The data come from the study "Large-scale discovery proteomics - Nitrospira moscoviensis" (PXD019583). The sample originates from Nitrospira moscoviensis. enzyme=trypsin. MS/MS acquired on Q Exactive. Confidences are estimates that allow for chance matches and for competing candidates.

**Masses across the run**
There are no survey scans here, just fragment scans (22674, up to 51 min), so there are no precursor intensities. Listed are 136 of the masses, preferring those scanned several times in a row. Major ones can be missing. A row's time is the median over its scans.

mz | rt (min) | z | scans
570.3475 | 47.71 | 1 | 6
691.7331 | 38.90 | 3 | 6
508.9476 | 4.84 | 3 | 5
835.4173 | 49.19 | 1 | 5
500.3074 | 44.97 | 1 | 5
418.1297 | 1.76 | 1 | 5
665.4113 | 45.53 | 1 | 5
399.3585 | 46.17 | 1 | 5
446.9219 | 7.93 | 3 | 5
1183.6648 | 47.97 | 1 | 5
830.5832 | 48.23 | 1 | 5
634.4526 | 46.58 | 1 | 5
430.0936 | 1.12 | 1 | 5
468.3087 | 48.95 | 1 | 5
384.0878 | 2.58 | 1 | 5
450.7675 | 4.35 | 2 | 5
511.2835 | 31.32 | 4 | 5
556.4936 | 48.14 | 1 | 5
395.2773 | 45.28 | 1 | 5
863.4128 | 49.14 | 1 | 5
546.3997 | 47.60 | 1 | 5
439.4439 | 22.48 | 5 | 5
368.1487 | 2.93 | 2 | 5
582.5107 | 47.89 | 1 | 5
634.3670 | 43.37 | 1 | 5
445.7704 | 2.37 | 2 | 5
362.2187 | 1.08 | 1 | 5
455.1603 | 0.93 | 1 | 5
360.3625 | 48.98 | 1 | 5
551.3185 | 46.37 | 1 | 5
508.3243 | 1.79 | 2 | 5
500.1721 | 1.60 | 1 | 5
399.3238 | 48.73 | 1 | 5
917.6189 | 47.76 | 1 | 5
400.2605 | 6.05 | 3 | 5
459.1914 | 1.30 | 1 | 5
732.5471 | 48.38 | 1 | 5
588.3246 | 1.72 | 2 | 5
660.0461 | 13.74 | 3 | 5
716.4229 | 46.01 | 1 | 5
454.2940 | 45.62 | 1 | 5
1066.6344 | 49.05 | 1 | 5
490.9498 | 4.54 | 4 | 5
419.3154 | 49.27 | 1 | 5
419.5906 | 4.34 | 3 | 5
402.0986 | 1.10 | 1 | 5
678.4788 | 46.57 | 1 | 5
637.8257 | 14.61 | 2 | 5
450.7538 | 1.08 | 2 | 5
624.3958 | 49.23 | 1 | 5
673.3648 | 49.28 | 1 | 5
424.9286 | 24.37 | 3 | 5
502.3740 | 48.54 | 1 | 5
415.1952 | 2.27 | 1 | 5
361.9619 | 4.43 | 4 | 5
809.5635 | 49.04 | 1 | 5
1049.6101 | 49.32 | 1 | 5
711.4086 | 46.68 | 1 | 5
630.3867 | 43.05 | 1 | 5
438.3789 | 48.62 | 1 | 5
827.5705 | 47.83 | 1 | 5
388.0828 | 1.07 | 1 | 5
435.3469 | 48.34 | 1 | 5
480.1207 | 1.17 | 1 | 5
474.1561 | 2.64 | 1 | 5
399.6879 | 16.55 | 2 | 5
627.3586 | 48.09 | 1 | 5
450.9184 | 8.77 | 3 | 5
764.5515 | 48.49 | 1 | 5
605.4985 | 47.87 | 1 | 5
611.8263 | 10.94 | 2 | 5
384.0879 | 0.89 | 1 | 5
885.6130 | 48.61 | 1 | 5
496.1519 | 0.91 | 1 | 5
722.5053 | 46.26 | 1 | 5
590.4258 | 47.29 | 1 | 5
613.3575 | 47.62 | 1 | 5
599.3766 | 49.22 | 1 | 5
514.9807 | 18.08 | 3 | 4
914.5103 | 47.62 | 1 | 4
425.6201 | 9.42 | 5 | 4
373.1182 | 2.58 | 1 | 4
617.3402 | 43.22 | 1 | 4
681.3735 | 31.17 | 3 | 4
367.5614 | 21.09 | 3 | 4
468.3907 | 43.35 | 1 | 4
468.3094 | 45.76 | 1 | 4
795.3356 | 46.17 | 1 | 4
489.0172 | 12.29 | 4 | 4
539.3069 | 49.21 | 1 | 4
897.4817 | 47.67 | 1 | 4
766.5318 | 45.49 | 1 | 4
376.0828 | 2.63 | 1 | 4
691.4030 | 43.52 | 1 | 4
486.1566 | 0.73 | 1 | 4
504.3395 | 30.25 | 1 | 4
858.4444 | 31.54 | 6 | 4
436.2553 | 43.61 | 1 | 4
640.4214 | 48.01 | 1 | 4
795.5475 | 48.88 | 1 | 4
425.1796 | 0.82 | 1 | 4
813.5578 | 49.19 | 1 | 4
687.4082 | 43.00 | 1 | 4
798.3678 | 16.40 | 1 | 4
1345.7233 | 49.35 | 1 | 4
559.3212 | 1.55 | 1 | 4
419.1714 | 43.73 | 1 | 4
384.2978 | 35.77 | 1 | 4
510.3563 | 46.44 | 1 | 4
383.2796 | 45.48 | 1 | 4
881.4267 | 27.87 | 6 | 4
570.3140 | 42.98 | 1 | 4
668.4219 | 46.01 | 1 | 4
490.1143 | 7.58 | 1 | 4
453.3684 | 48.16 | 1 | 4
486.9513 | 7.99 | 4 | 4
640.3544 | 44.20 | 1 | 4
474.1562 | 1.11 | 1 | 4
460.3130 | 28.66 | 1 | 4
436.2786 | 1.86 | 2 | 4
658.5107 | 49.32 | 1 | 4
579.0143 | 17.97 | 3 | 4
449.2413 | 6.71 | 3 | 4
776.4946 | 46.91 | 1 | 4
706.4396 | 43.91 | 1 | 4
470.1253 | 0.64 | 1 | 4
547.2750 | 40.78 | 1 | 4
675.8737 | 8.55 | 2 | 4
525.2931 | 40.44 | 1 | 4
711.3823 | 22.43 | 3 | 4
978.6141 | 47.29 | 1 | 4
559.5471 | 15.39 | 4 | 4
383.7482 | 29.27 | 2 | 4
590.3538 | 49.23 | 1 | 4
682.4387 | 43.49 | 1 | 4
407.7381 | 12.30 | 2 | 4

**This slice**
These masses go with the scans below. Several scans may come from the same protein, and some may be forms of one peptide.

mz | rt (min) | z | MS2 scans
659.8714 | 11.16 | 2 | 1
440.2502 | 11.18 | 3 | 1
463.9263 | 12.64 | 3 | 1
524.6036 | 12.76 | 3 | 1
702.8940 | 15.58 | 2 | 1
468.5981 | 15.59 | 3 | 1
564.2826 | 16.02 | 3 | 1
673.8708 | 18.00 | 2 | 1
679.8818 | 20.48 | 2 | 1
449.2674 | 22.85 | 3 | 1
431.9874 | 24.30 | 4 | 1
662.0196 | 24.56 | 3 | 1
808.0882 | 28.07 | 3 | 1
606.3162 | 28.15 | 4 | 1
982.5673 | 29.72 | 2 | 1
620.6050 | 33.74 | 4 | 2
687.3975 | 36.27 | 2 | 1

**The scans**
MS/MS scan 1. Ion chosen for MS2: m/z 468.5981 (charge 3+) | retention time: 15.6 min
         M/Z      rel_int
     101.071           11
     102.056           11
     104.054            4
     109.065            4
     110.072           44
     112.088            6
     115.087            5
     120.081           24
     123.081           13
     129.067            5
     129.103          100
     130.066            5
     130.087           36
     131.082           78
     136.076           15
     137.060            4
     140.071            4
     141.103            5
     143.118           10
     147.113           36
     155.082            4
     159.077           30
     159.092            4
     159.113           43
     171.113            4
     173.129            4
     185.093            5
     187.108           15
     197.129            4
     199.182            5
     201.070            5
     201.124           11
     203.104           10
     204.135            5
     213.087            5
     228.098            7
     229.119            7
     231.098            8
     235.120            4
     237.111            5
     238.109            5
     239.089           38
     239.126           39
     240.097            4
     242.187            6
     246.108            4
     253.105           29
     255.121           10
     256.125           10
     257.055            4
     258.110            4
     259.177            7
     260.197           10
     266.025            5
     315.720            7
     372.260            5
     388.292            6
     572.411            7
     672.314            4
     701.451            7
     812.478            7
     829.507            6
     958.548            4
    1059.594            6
Peaks accounted for:
147.11 y1 +K
260.20 y2 +L
388.29 y3 +K
572.41 y5 +AL
701.45 y6 +E
829.51 y7 +Q
958.55 y8 +E
1059.59 y9 +T
159.08 b2 +SA
246.11 b3 +S
129.10 y1-H2O
130.09 y1-NH3
242.19 y2-H2O
812.48 y7-NH3
228.10 b3-H2O
131.08 a2
101.07 imm. Q
102.06 imm. E
Candidates, best first:
#1 SASVTEQEALKLK (99%)
From: Membrane-bound serine protease (NITMOv2_0376, A0A0K2G882)

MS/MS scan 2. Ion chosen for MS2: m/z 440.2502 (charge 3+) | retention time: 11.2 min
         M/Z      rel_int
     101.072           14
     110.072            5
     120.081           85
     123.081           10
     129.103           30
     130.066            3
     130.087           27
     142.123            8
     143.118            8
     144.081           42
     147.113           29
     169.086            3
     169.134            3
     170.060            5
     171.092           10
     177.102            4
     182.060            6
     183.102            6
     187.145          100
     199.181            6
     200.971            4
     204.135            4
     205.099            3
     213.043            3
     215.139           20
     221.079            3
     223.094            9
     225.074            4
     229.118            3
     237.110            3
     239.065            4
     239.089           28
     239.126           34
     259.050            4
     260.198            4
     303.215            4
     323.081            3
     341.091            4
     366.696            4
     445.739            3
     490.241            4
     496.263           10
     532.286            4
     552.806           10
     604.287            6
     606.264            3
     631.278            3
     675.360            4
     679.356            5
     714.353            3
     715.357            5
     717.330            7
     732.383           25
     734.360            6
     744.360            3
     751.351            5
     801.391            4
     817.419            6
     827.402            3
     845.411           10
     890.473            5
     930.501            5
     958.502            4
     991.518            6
Peaks accounted for:
147.11 y1 +K
260.20 y2 +I
890.47 y8
445.74 y8++
991.52 y9 +T
496.26 y9++
552.81 y10++ +I
215.14 b2 +TL
958.50 b9
129.10 y1-H2O
130.09 y1-NH3
187.15 a2
930.50 a9
Candidates, best first:
#1 TLITGSRDNTIK (99%)
From: Uncharacterized protein (NITMOv2_3628, A0A0K2GGD6)

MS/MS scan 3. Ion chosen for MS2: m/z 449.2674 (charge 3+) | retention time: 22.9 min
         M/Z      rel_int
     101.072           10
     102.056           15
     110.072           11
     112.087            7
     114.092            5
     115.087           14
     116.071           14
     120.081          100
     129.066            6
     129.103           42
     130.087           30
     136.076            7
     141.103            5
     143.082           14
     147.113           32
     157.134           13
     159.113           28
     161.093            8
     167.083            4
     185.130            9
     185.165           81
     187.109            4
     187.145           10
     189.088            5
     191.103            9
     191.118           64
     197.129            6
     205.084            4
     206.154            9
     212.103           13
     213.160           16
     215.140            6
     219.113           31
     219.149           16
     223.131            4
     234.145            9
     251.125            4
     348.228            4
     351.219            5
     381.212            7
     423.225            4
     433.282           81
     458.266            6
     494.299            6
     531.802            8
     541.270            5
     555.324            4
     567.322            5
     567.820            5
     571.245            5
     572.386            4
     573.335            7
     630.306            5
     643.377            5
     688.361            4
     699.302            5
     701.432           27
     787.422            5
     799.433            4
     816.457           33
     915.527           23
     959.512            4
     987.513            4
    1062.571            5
Peaks accounted for:
147.11 y1 +K
159.11 y3++ +GL
572.39 y5 +RV
701.43 y6 +E
351.22 y6++
816.46 y7 +D
915.53 y8 +V
458.27 y8++
531.80 y9++ +F
567.32 y10++ +A
213.16 b2 +VI
129.10 y1-H2O
130.09 y1-NH3
799.43 y7-NH3
185.17 a2
157.13 int. IA-CO
185.13 int. IA
191.12 int. AF-CO
219.11 int. AF
102.06 imm. E
112.09 imm. R-NH3
120.08 imm. F
567.82 y10++ iso1
Candidates, best first:
#1 VIAFVDERVGLK (99%)
From: Putative Quinol-cytochrome c reductase, cytochrome b subunit (NITMOv2_0735, A0A0K2G872)

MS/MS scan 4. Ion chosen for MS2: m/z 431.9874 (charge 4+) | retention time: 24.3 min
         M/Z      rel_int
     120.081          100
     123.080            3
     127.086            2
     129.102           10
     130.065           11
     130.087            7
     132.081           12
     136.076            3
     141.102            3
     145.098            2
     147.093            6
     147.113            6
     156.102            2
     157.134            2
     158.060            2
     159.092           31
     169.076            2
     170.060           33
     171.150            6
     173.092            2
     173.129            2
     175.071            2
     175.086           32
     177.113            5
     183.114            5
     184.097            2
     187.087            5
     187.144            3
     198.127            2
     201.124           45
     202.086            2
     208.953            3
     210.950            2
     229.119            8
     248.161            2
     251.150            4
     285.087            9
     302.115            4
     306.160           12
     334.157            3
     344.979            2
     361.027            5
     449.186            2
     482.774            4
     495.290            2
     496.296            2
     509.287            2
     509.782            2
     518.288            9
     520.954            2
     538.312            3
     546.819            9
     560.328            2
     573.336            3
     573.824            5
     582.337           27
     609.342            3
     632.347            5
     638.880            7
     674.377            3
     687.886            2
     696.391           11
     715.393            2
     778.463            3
Peaks accounted for:
147.11 y1 +K
778.46 y6
496.30 y8++ +GR
546.82 y9++ +T
582.34 y10++ +A
638.88 y11++ +L
696.39 y12++ +D
334.16 b2 +FW
449.19 b3 +D
129.10 y1-H2O
130.09 y1-NH3
538.31 y9-NH3++
573.34 y10-H2O++
573.82 y10-NH3++
687.89 y12-NH3++
306.16 a2
145.10 int. AT-CO
173.09 int. AT
201.12 int. DL-CO
229.12 int. DL
302.12 int. WD
120.08 imm. F
159.09 imm. W
Candidates, best first:
#1 FWDLATGRNFRTLK (99%)
From: Uncharacterized protein (NITMOv2_3628, A0A0K2GGD6)

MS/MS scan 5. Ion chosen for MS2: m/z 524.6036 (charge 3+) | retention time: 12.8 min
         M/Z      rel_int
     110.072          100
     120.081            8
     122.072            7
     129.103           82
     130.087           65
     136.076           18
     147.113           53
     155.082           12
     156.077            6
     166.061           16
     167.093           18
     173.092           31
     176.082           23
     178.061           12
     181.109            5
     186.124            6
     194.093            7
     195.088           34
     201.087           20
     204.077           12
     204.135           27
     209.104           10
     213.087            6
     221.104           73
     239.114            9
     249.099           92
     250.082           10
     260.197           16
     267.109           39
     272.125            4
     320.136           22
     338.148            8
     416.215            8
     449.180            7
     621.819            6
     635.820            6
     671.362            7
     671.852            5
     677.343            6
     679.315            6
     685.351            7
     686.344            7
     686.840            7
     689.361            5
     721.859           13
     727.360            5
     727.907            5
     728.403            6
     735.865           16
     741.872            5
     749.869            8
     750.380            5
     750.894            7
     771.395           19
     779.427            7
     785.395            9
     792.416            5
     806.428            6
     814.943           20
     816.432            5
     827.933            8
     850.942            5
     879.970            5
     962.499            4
Peaks accounted for:
147.11 y1 +K
204.14 y2 +G
416.22 y4 +PD
689.36 y14++
195.09 b2 +GH
129.10 y1-H2O
130.09 y1-NH3
186.12 y2-H2O
816.43 y8-H2O
239.11 b6-H2O++
167.09 a2
110.07 imm. H
120.08 imm. F
Candidates, best first:
#1 GHSGGVRSIAFSPDGK (75%)
From: Uncharacterized protein (NITMOv2_3628, A0A0K2GGD6), if the peptide is right

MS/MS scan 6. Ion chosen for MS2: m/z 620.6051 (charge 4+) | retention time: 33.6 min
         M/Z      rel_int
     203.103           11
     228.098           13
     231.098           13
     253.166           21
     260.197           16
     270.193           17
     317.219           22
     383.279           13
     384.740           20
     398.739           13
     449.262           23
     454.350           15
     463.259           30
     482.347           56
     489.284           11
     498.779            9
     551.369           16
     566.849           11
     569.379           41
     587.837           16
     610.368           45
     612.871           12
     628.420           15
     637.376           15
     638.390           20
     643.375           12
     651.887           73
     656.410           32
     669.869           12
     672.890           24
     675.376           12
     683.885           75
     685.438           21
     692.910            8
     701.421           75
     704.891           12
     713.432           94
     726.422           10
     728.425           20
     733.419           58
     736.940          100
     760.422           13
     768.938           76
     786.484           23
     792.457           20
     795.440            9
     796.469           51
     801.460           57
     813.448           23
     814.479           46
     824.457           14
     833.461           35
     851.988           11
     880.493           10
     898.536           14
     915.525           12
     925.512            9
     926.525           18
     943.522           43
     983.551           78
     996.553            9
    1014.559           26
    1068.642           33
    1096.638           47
Peaks accounted for: -
Candidates, best first: unknown

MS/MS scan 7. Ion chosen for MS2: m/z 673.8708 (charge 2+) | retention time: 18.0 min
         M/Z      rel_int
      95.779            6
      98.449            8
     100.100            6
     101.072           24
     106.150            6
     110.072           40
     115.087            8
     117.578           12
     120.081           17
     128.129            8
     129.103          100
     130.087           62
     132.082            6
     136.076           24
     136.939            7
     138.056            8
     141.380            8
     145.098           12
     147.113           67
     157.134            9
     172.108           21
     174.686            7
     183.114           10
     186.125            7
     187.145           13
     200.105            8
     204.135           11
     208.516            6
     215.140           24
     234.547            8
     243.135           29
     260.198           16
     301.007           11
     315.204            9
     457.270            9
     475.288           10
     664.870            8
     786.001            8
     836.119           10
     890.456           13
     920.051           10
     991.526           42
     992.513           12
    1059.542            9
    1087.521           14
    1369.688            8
Compared with scan 2, this peptide measures about 28.00 Da heavier. The peaks in common include scan 2's y1, y2, y8 and y9. Moved by the same mass: scan 2's b2 to 243.14.
Peaks accounted for:
147.11 y1 +K
260.20 y2 +I
475.29 y4 +NT
890.46 y8
991.53 y9 +T
243.14 b2 +(+27.99)-TL
457.27 b4 +IT
1087.52 b10
129.10 y1-H2O
130.09 y1-NH3
215.14 a2
1059.54 a10
664.87 prec-H2O++
Candidates, best first:
#1 (+27.99)-TLITGSRDNTIK (90%)
From: Uncharacterized protein (NITMOv2_3628, A0A0K2GGD6)

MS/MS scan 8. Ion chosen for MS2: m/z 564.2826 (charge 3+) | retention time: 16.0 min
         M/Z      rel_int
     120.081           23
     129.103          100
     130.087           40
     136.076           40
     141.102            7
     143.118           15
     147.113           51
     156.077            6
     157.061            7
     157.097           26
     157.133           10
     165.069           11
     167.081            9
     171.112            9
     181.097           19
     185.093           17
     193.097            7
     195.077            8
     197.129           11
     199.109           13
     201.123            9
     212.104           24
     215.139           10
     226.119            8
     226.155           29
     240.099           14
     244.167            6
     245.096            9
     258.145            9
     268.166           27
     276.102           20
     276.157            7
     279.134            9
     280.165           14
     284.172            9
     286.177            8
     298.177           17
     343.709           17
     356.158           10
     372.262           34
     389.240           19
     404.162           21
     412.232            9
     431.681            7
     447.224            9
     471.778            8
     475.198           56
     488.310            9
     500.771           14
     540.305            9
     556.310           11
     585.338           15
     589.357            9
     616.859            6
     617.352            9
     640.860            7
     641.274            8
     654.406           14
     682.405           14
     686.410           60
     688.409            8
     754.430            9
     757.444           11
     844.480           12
Peaks accounted for:
147.11 y1 +K
276.16 y2 +E
389.24 y3 +L
488.31 y4 +V
589.36 y5 +T
686.41 y6 +P
343.71 y6++
757.44 y7 +A
844.48 y8 +S
276.10 b2 +M(+15.99)Q
404.16 b3 +Q
475.20 b4 +A
129.10 y1-H2O
130.09 y1-NH3
258.15 y2-H2O
286.18 y5-H2O++
212.10 b2-CH4SO
641.27 b6-H2O
280.17 int. PTV-H2O
298.18 int. PTV
540.31 int. PTVLE
Candidates, best first:
#1 M(+15.99)QQAPSTSSAPTVLEK (99%)
From: Putative Quinol-cytochrome c reductase, cytochrome b subunit (NITMOv2_0735, A0A0K2G872)

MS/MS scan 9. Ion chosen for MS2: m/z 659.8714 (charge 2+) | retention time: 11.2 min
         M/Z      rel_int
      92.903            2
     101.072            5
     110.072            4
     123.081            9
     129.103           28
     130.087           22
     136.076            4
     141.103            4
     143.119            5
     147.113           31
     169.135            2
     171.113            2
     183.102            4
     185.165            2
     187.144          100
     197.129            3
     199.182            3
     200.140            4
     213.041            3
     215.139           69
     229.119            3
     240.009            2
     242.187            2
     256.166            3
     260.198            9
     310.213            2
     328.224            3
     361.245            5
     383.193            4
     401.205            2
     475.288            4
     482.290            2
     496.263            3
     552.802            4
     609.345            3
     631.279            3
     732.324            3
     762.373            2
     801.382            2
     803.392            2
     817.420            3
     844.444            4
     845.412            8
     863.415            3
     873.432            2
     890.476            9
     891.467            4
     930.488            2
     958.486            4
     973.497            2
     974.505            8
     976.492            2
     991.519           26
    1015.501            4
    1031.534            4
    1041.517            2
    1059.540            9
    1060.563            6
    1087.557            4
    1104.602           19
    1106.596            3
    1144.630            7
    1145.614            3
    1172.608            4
The same neutral mass as scan 2, in a different charge state and at about the same time. The peaks in common include that scan's b2, b9, y1, y2, y8, y9, y9++ and y10++.
Peaks accounted for:
147.11 y1 +K
260.20 y2 +I
361.25 y3 +T
475.29 y4 +N
890.48 y8
991.52 y9 +T
496.26 y9++
1104.60 y10 +I
552.80 y10++
609.35 y11++ +L
215.14 b2 +TL
328.22 b3 +I
844.44 b8
958.49 b9 +N
1059.54 b10 +T
129.10 y1-H2O
130.09 y1-NH3
242.19 y2-H2O
873.43 y8-NH3
973.50 y9-H2O
197.13 b2-H2O
310.21 b3-H2O
187.14 a2
Candidates, best first:
#1 TLITGSRDNTIK (99%)
From: Uncharacterized protein (NITMOv2_3628, A0A0K2GGD6)

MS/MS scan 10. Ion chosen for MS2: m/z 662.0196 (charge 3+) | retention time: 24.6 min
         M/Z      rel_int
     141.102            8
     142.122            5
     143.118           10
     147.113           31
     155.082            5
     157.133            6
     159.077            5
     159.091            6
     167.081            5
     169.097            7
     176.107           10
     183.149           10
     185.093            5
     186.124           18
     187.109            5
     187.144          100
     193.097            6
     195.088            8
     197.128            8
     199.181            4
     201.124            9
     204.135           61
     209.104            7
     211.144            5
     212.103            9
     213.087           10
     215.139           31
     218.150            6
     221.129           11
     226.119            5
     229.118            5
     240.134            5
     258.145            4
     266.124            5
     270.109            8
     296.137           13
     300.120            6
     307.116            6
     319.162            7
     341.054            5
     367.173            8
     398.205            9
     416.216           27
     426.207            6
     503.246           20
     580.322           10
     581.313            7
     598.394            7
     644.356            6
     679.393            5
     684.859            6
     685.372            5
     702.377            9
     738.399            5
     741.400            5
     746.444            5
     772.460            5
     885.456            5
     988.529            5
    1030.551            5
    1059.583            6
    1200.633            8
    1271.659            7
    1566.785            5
Peaks accounted for:
147.11 y1 +K
204.14 y2 +G
319.16 y3 +D
416.22 y4 +P
503.25 y5 +S
702.38 y13++
885.46 y17++
215.14 b2 +TL
684.86 b13++
741.40 b14++ +I
186.12 y2-H2O
187.11 y2-NH3
398.21 y4-H2O
197.13 b2-H2O
187.14 a2
159.08 int. TG
167.08 int. SP-H2O
185.09 int. SP
195.09 int. GH
201.12 int. IS
209.10 int. HA
213.09 int. PD
266.12 int. GHA
270.11 int. PDG
296.14 int. TGH
300.12 int. SPD
367.17 int. TGHA
159.09 imm. W
Candidates, best first:
#1 TLTGHAGWVRAFAISPDGK (90%)
From: Uncharacterized protein (NITMOv2_3628, A0A0K2GGD6)

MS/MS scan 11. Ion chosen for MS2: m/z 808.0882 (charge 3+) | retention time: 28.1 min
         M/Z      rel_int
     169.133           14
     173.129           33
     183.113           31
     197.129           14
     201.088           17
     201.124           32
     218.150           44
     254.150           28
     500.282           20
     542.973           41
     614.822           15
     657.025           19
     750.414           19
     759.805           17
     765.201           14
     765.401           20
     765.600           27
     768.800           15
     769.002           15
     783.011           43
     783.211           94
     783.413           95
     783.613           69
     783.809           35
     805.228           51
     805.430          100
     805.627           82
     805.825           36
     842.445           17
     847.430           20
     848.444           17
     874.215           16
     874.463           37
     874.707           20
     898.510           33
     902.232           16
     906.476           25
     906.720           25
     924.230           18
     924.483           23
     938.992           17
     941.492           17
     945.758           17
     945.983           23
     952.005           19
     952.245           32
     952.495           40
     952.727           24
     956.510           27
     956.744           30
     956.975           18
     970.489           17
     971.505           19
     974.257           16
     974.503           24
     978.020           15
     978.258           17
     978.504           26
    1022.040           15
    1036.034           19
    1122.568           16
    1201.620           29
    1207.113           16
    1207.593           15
Peaks accounted for:
218.15 y2 +AK
898.51 y9
500.28 y10++ +T
1201.62 y12 +SD
201.12 b2 +LS
750.41 b7
1122.57 b10 +WDA
183.11 b2-H2O
173.13 a2
Candidates, best first:
#1 LSIHGELWDAVSDTPADRGALAK (90%)
From: Membrane-bound serine protease (NITMOv2_0376, A0A0K2G882)

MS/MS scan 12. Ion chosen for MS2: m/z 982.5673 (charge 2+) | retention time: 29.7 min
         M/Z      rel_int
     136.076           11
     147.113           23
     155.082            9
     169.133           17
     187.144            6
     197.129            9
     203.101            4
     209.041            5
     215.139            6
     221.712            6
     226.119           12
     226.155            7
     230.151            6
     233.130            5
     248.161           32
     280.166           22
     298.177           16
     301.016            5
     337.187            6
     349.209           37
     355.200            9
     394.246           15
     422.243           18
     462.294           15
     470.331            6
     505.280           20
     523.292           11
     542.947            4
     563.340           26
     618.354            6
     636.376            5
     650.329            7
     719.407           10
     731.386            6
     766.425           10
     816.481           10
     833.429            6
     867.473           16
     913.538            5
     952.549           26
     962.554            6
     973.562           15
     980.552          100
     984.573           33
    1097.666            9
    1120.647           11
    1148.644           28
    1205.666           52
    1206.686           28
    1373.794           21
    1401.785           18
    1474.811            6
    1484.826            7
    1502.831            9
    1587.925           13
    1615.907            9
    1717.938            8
Peaks accounted for:
147.11 y1 +K
248.16 y2 +T
349.21 y3 +T
462.29 y4 +L
563.34 y5 +T
816.48 y8 +GPV
984.57 y10 +PA
1097.67 y11 +L
766.43 b7
867.47 b8 +T
980.55 b9 +L
1148.64 b11 +PA
1205.67 b12 +G
1401.79 b14 +PV
1502.83 b15 +T
1615.91 b16 +L
230.15 y2-H2O
650.33 b6-NH3
1484.83 b15-H2O
197.13 a2
1120.65 a11
1373.79 a14
1587.93 a16
973.56 prec-H2O++
155.08 int. GP
187.14 int. TL-CO
203.10 int. TT
215.14 int. TL
226.12 int. PAG
280.17 int. PVT-H2O
298.18 int. PVT
355.20 int. GPVT
422.24 int. PAGPV
523.29 int. PAGPVT
Candidates, best first:
#1 (-17.03)-QLQGRTVTLPAGPVTLTTK (99%)
From: Membrane-bound serine protease (NITMOv2_0376, A0A0K2G882)

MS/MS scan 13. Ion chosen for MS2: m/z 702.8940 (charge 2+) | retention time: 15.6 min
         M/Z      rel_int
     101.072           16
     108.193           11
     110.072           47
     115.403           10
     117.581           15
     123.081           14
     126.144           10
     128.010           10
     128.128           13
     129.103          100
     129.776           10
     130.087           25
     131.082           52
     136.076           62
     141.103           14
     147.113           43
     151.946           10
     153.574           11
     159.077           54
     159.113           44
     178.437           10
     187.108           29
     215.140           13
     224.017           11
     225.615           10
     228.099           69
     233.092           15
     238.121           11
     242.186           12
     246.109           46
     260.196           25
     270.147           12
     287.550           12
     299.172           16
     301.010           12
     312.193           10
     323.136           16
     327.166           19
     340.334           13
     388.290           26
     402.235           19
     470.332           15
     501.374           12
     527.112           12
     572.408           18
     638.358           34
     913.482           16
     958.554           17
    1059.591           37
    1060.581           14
Peaks accounted for:
147.11 y1 +K
260.20 y2 +L
388.29 y3 +K
501.37 y4 +L
572.41 y5 +A
958.55 y8 +EQE
1059.59 y9 +T
159.08 b2 +SA
246.11 b3 +S
129.10 y1-H2O
130.09 y1-NH3
242.19 y2-H2O
228.10 b3-H2O
327.17 b4-H2O
131.08 a2
101.07 imm. Q
Candidates, best first:
#1 SASVTEQEALKLK isolated at M+1 (99%)
From: Membrane-bound serine protease (NITMOv2_0376, A0A0K2G882)

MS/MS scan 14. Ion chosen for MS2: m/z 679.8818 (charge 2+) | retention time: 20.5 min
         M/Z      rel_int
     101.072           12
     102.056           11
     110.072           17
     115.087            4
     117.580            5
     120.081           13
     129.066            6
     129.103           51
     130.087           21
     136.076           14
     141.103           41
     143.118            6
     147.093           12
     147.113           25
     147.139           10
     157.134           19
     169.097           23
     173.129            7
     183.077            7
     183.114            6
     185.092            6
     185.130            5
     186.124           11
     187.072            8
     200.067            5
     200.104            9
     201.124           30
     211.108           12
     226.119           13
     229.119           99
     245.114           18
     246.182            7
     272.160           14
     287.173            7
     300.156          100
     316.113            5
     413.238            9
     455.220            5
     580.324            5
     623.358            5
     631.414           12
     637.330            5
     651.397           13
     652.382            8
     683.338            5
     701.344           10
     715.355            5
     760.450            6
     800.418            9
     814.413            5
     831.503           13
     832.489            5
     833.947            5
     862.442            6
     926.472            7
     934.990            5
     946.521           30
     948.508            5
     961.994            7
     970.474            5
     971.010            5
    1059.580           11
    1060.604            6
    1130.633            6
Peaks accounted for:
147.11 y1 +K
246.18 y2 +V
631.41 y6
760.45 y7 +E
831.50 y8 +A
946.52 y9 +D
1130.63 y11 +AI
229.12 b2 +(+27.99)-TV
300.16 b3 +A
413.24 b4 +I
129.10 y1-H2O
130.09 y1-NH3
211.11 b2-H2O
102.06 a1
201.12 a2
272.16 a3
157.13 int. AI-CO
185.13 int. AI
186.12 int. GK
187.07 int. DA
287.17 int. TGK
316.11 int. DAE
Candidates, best first:
#1 (+27.99)-TVAIDAETGKVVK (80%)
From: PepSY domain-containing protein (NITMOv2_2572, A0A0K2GDF8), if the peptide is right

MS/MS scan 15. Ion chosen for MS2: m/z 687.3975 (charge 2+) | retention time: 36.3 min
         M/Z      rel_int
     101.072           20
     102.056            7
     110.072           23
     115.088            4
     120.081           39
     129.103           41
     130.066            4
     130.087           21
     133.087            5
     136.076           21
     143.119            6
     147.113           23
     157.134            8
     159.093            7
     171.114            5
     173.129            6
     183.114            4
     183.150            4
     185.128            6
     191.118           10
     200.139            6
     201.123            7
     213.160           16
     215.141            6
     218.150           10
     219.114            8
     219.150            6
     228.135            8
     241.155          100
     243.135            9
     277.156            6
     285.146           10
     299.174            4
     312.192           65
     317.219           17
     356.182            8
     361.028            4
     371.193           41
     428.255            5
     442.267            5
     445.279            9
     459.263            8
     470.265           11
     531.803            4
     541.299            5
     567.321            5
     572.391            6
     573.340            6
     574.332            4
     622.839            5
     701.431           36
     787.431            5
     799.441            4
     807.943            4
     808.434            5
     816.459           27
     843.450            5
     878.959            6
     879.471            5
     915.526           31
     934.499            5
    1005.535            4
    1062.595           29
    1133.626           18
Relative to scan 3, this peptide measures about 28.00 Da heavier. The peaks in common include that scan's y1, y5, y6, y7, y8, y9++ and y10++. Shifted by that mass: that scan's b2 to 241.16.
Peaks accounted for:
147.11 y1 +K
317.22 y3 +GL
572.39 y5 +RV
701.43 y6 +E
816.46 y7 +D
915.53 y8 +V
1062.60 y9 +F
531.80 y9++
1133.63 y10 +A
567.32 y10++
241.16 b2 +(+27.99)-VI
312.19 b3 +A
459.26 b4 +F
129.10 y1-H2O
130.09 y1-NH3
213.16 a2
143.12 int. GL-CO
157.13 int. IA-CO
171.11 int. GL
185.13 int. IA
191.12 int. AF-CO
219.11 int. AF
102.06 imm. E
120.08 imm. F
Candidates, best first:
#1 (+27.99)-VIAFVDERVGLK (85%)
From: Putative Quinol-cytochrome c reductase, cytochrome b subunit (NITMOv2_0735, A0A0K2G872)

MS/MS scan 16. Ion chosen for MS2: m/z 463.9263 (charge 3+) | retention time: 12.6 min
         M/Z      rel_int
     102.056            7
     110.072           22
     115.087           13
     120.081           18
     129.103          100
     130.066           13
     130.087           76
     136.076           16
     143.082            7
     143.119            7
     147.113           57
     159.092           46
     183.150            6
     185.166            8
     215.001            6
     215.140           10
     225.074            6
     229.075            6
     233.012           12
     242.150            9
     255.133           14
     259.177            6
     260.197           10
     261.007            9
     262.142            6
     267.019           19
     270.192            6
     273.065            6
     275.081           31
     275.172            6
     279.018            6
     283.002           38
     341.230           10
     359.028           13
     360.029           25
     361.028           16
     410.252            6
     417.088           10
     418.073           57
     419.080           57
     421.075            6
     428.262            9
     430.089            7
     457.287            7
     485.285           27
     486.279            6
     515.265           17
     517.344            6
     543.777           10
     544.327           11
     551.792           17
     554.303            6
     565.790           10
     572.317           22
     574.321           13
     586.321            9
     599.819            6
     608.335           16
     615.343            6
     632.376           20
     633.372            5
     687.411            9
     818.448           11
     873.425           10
Peaks accounted for:
147.11 y1 +K
260.20 y2 +I
517.34 y4 +RT
259.18 y4++
632.38 y5 +D
818.45 y6 +W
270.19 b2 +RL
341.23 b3 +A
428.26 b4 +S
485.29 b5 +G
572.32 b6 +S
873.43 b8 +WD
515.27 b9++ +R
565.79 b10++ +T
129.10 y1-H2O
130.09 y1-NH3
615.34 y5-NH3
551.79 y10-H2O++
608.34 y11-H2O++
410.25 b4-H2O
554.30 b6-H2O
457.29 a5
159.09 imm. W
Candidates, best first:
#1 RLASGSWDRTIK (99%)
From: Uncharacterized protein (NITMOv2_3628, A0A0K2GGD6)

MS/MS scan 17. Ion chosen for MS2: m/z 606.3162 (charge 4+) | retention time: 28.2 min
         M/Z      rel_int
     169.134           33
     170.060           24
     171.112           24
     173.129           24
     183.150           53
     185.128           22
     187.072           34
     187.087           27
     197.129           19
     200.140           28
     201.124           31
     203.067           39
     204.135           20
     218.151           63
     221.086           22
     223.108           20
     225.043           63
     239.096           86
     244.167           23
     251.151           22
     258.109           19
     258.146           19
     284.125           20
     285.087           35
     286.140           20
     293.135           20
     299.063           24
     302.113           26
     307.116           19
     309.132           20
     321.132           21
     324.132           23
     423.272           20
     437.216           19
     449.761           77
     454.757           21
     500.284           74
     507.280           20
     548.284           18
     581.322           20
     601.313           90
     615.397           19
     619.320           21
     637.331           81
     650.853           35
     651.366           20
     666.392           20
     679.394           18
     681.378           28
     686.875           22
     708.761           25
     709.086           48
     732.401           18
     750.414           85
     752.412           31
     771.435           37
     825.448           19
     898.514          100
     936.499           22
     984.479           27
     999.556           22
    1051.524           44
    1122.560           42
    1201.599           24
The same neutral mass as scan 11, at another charge and at about the same time. Shared peaks include scan 11's b2, b7, b10, y2, y9 and y10++.
Peaks accounted for:
218.15 y2 +AK
615.40 y6
898.51 y9 +PAD
449.76 y9++
999.56 y10 +T
500.28 y10++
601.31 y12++ +SD
650.85 y13++ +V
201.12 b2 +LS
637.33 b6
750.41 b7 +L
936.50 b8 +W
1051.52 b9 +D
1122.56 b10 +A
200.14 y2-H2O
619.32 b6-H2O
732.40 b7-H2O
173.13 a2
171.11 int. AV
185.13 int. AL
187.07 int. GE
203.07 int. SD
251.15 int. IH
258.15 int. AVS
284.13 int. PAD
286.14 int. DAV
302.11 int. WD
324.13 int. HGE
437.22 int. IHGE
Candidates, best first:
#1 LSIHGELWDAVSDTPADRGALAK (99%)
From: Membrane-bound serine protease (NITMOv2_0376, A0A0K2G882)

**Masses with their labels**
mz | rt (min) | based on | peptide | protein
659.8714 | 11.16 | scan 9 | TLITGSRDNTIK | Uncharacterized protein (A0A0K2GGD6)
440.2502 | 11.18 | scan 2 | TLITGSRDNTIK | Uncharacterized protein (A0A0K2GGD6)
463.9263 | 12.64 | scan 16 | RLASGSWDRTIK | Uncharacterized protein (A0A0K2GGD6)
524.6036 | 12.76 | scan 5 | GHSGGVRSIAFSPDGK (uncertain) | Uncharacterized protein (A0A0K2GGD6), if the peptide is right
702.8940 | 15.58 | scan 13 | SASVTEQEALKLK isolated at M+1 | Membrane-bound serine protease (A0A0K2G882)
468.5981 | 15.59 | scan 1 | SASVTEQEALKLK | Membrane-bound serine protease (A0A0K2G882)
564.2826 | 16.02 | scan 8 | M(+15.99)QQAPSTSSAPTVLEK | Putative Quinol-cytochrome c reductase, cytochrome b subunit (A0A0K2G872)
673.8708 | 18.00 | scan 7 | (+27.99)-TLITGSRDNTIK | Uncharacterized protein (A0A0K2GGD6)
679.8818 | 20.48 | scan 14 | (+27.99)-TVAIDAETGKVVK (uncertain) | PepSY domain-containing protein (A0A0K2GDF8), if the peptide is right
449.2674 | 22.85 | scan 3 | VIAFVDERVGLK | Putative Quinol-cytochrome c reductase, cytochrome b subunit (A0A0K2G872)
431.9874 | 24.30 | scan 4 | FWDLATGRNFRTLK | Uncharacterized protein (A0A0K2GGD6)
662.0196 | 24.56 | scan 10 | TLTGHAGWVRAFAISPDGK | Uncharacterized protein (A0A0K2GGD6)
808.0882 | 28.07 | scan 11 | LSIHGELWDAVSDTPADRGALAK | Membrane-bound serine protease (A0A0K2G882)
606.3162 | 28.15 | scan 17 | LSIHGELWDAVSDTPADRGALAK | Membrane-bound serine protease (A0A0K2G882)
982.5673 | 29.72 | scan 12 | (-17.03)-QLQGRTVTLPAGPVTLTTK | Membrane-bound serine protease (A0A0K2G882)
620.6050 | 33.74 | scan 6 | unassigned | -
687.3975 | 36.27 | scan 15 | (+27.99)-VIAFVDERVGLK | Putative Quinol-cytochrome c reductase, cytochrome b subunit (A0A0K2G872)

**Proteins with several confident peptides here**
- Scans 1, 11, 12, 13 and 17: 3 peptides of Membrane-bound serine protease (NITMOv2_0376, A0A0K2G882). These scans cover residues 184-196, 211-229 and 404-426 of its 446 residues.
- Scans 2, 4, 7, 9, 10 and 16: 4 peptides of Uncharacterized protein (NITMOv2_3628, A0A0K2GGD6). These scans cover residues 261-272, 284-302, 315-328 and 345-356 of its 366 residues. Scan 5 may belong here too.
- Scans 3, 8 and 15: 2 peptides of Putative Quinol-cytochrome c reductase, cytochrome b subunit (NITMOv2_0735, A0A0K2G872). These scans cover residues 4-31 of its 373 residues.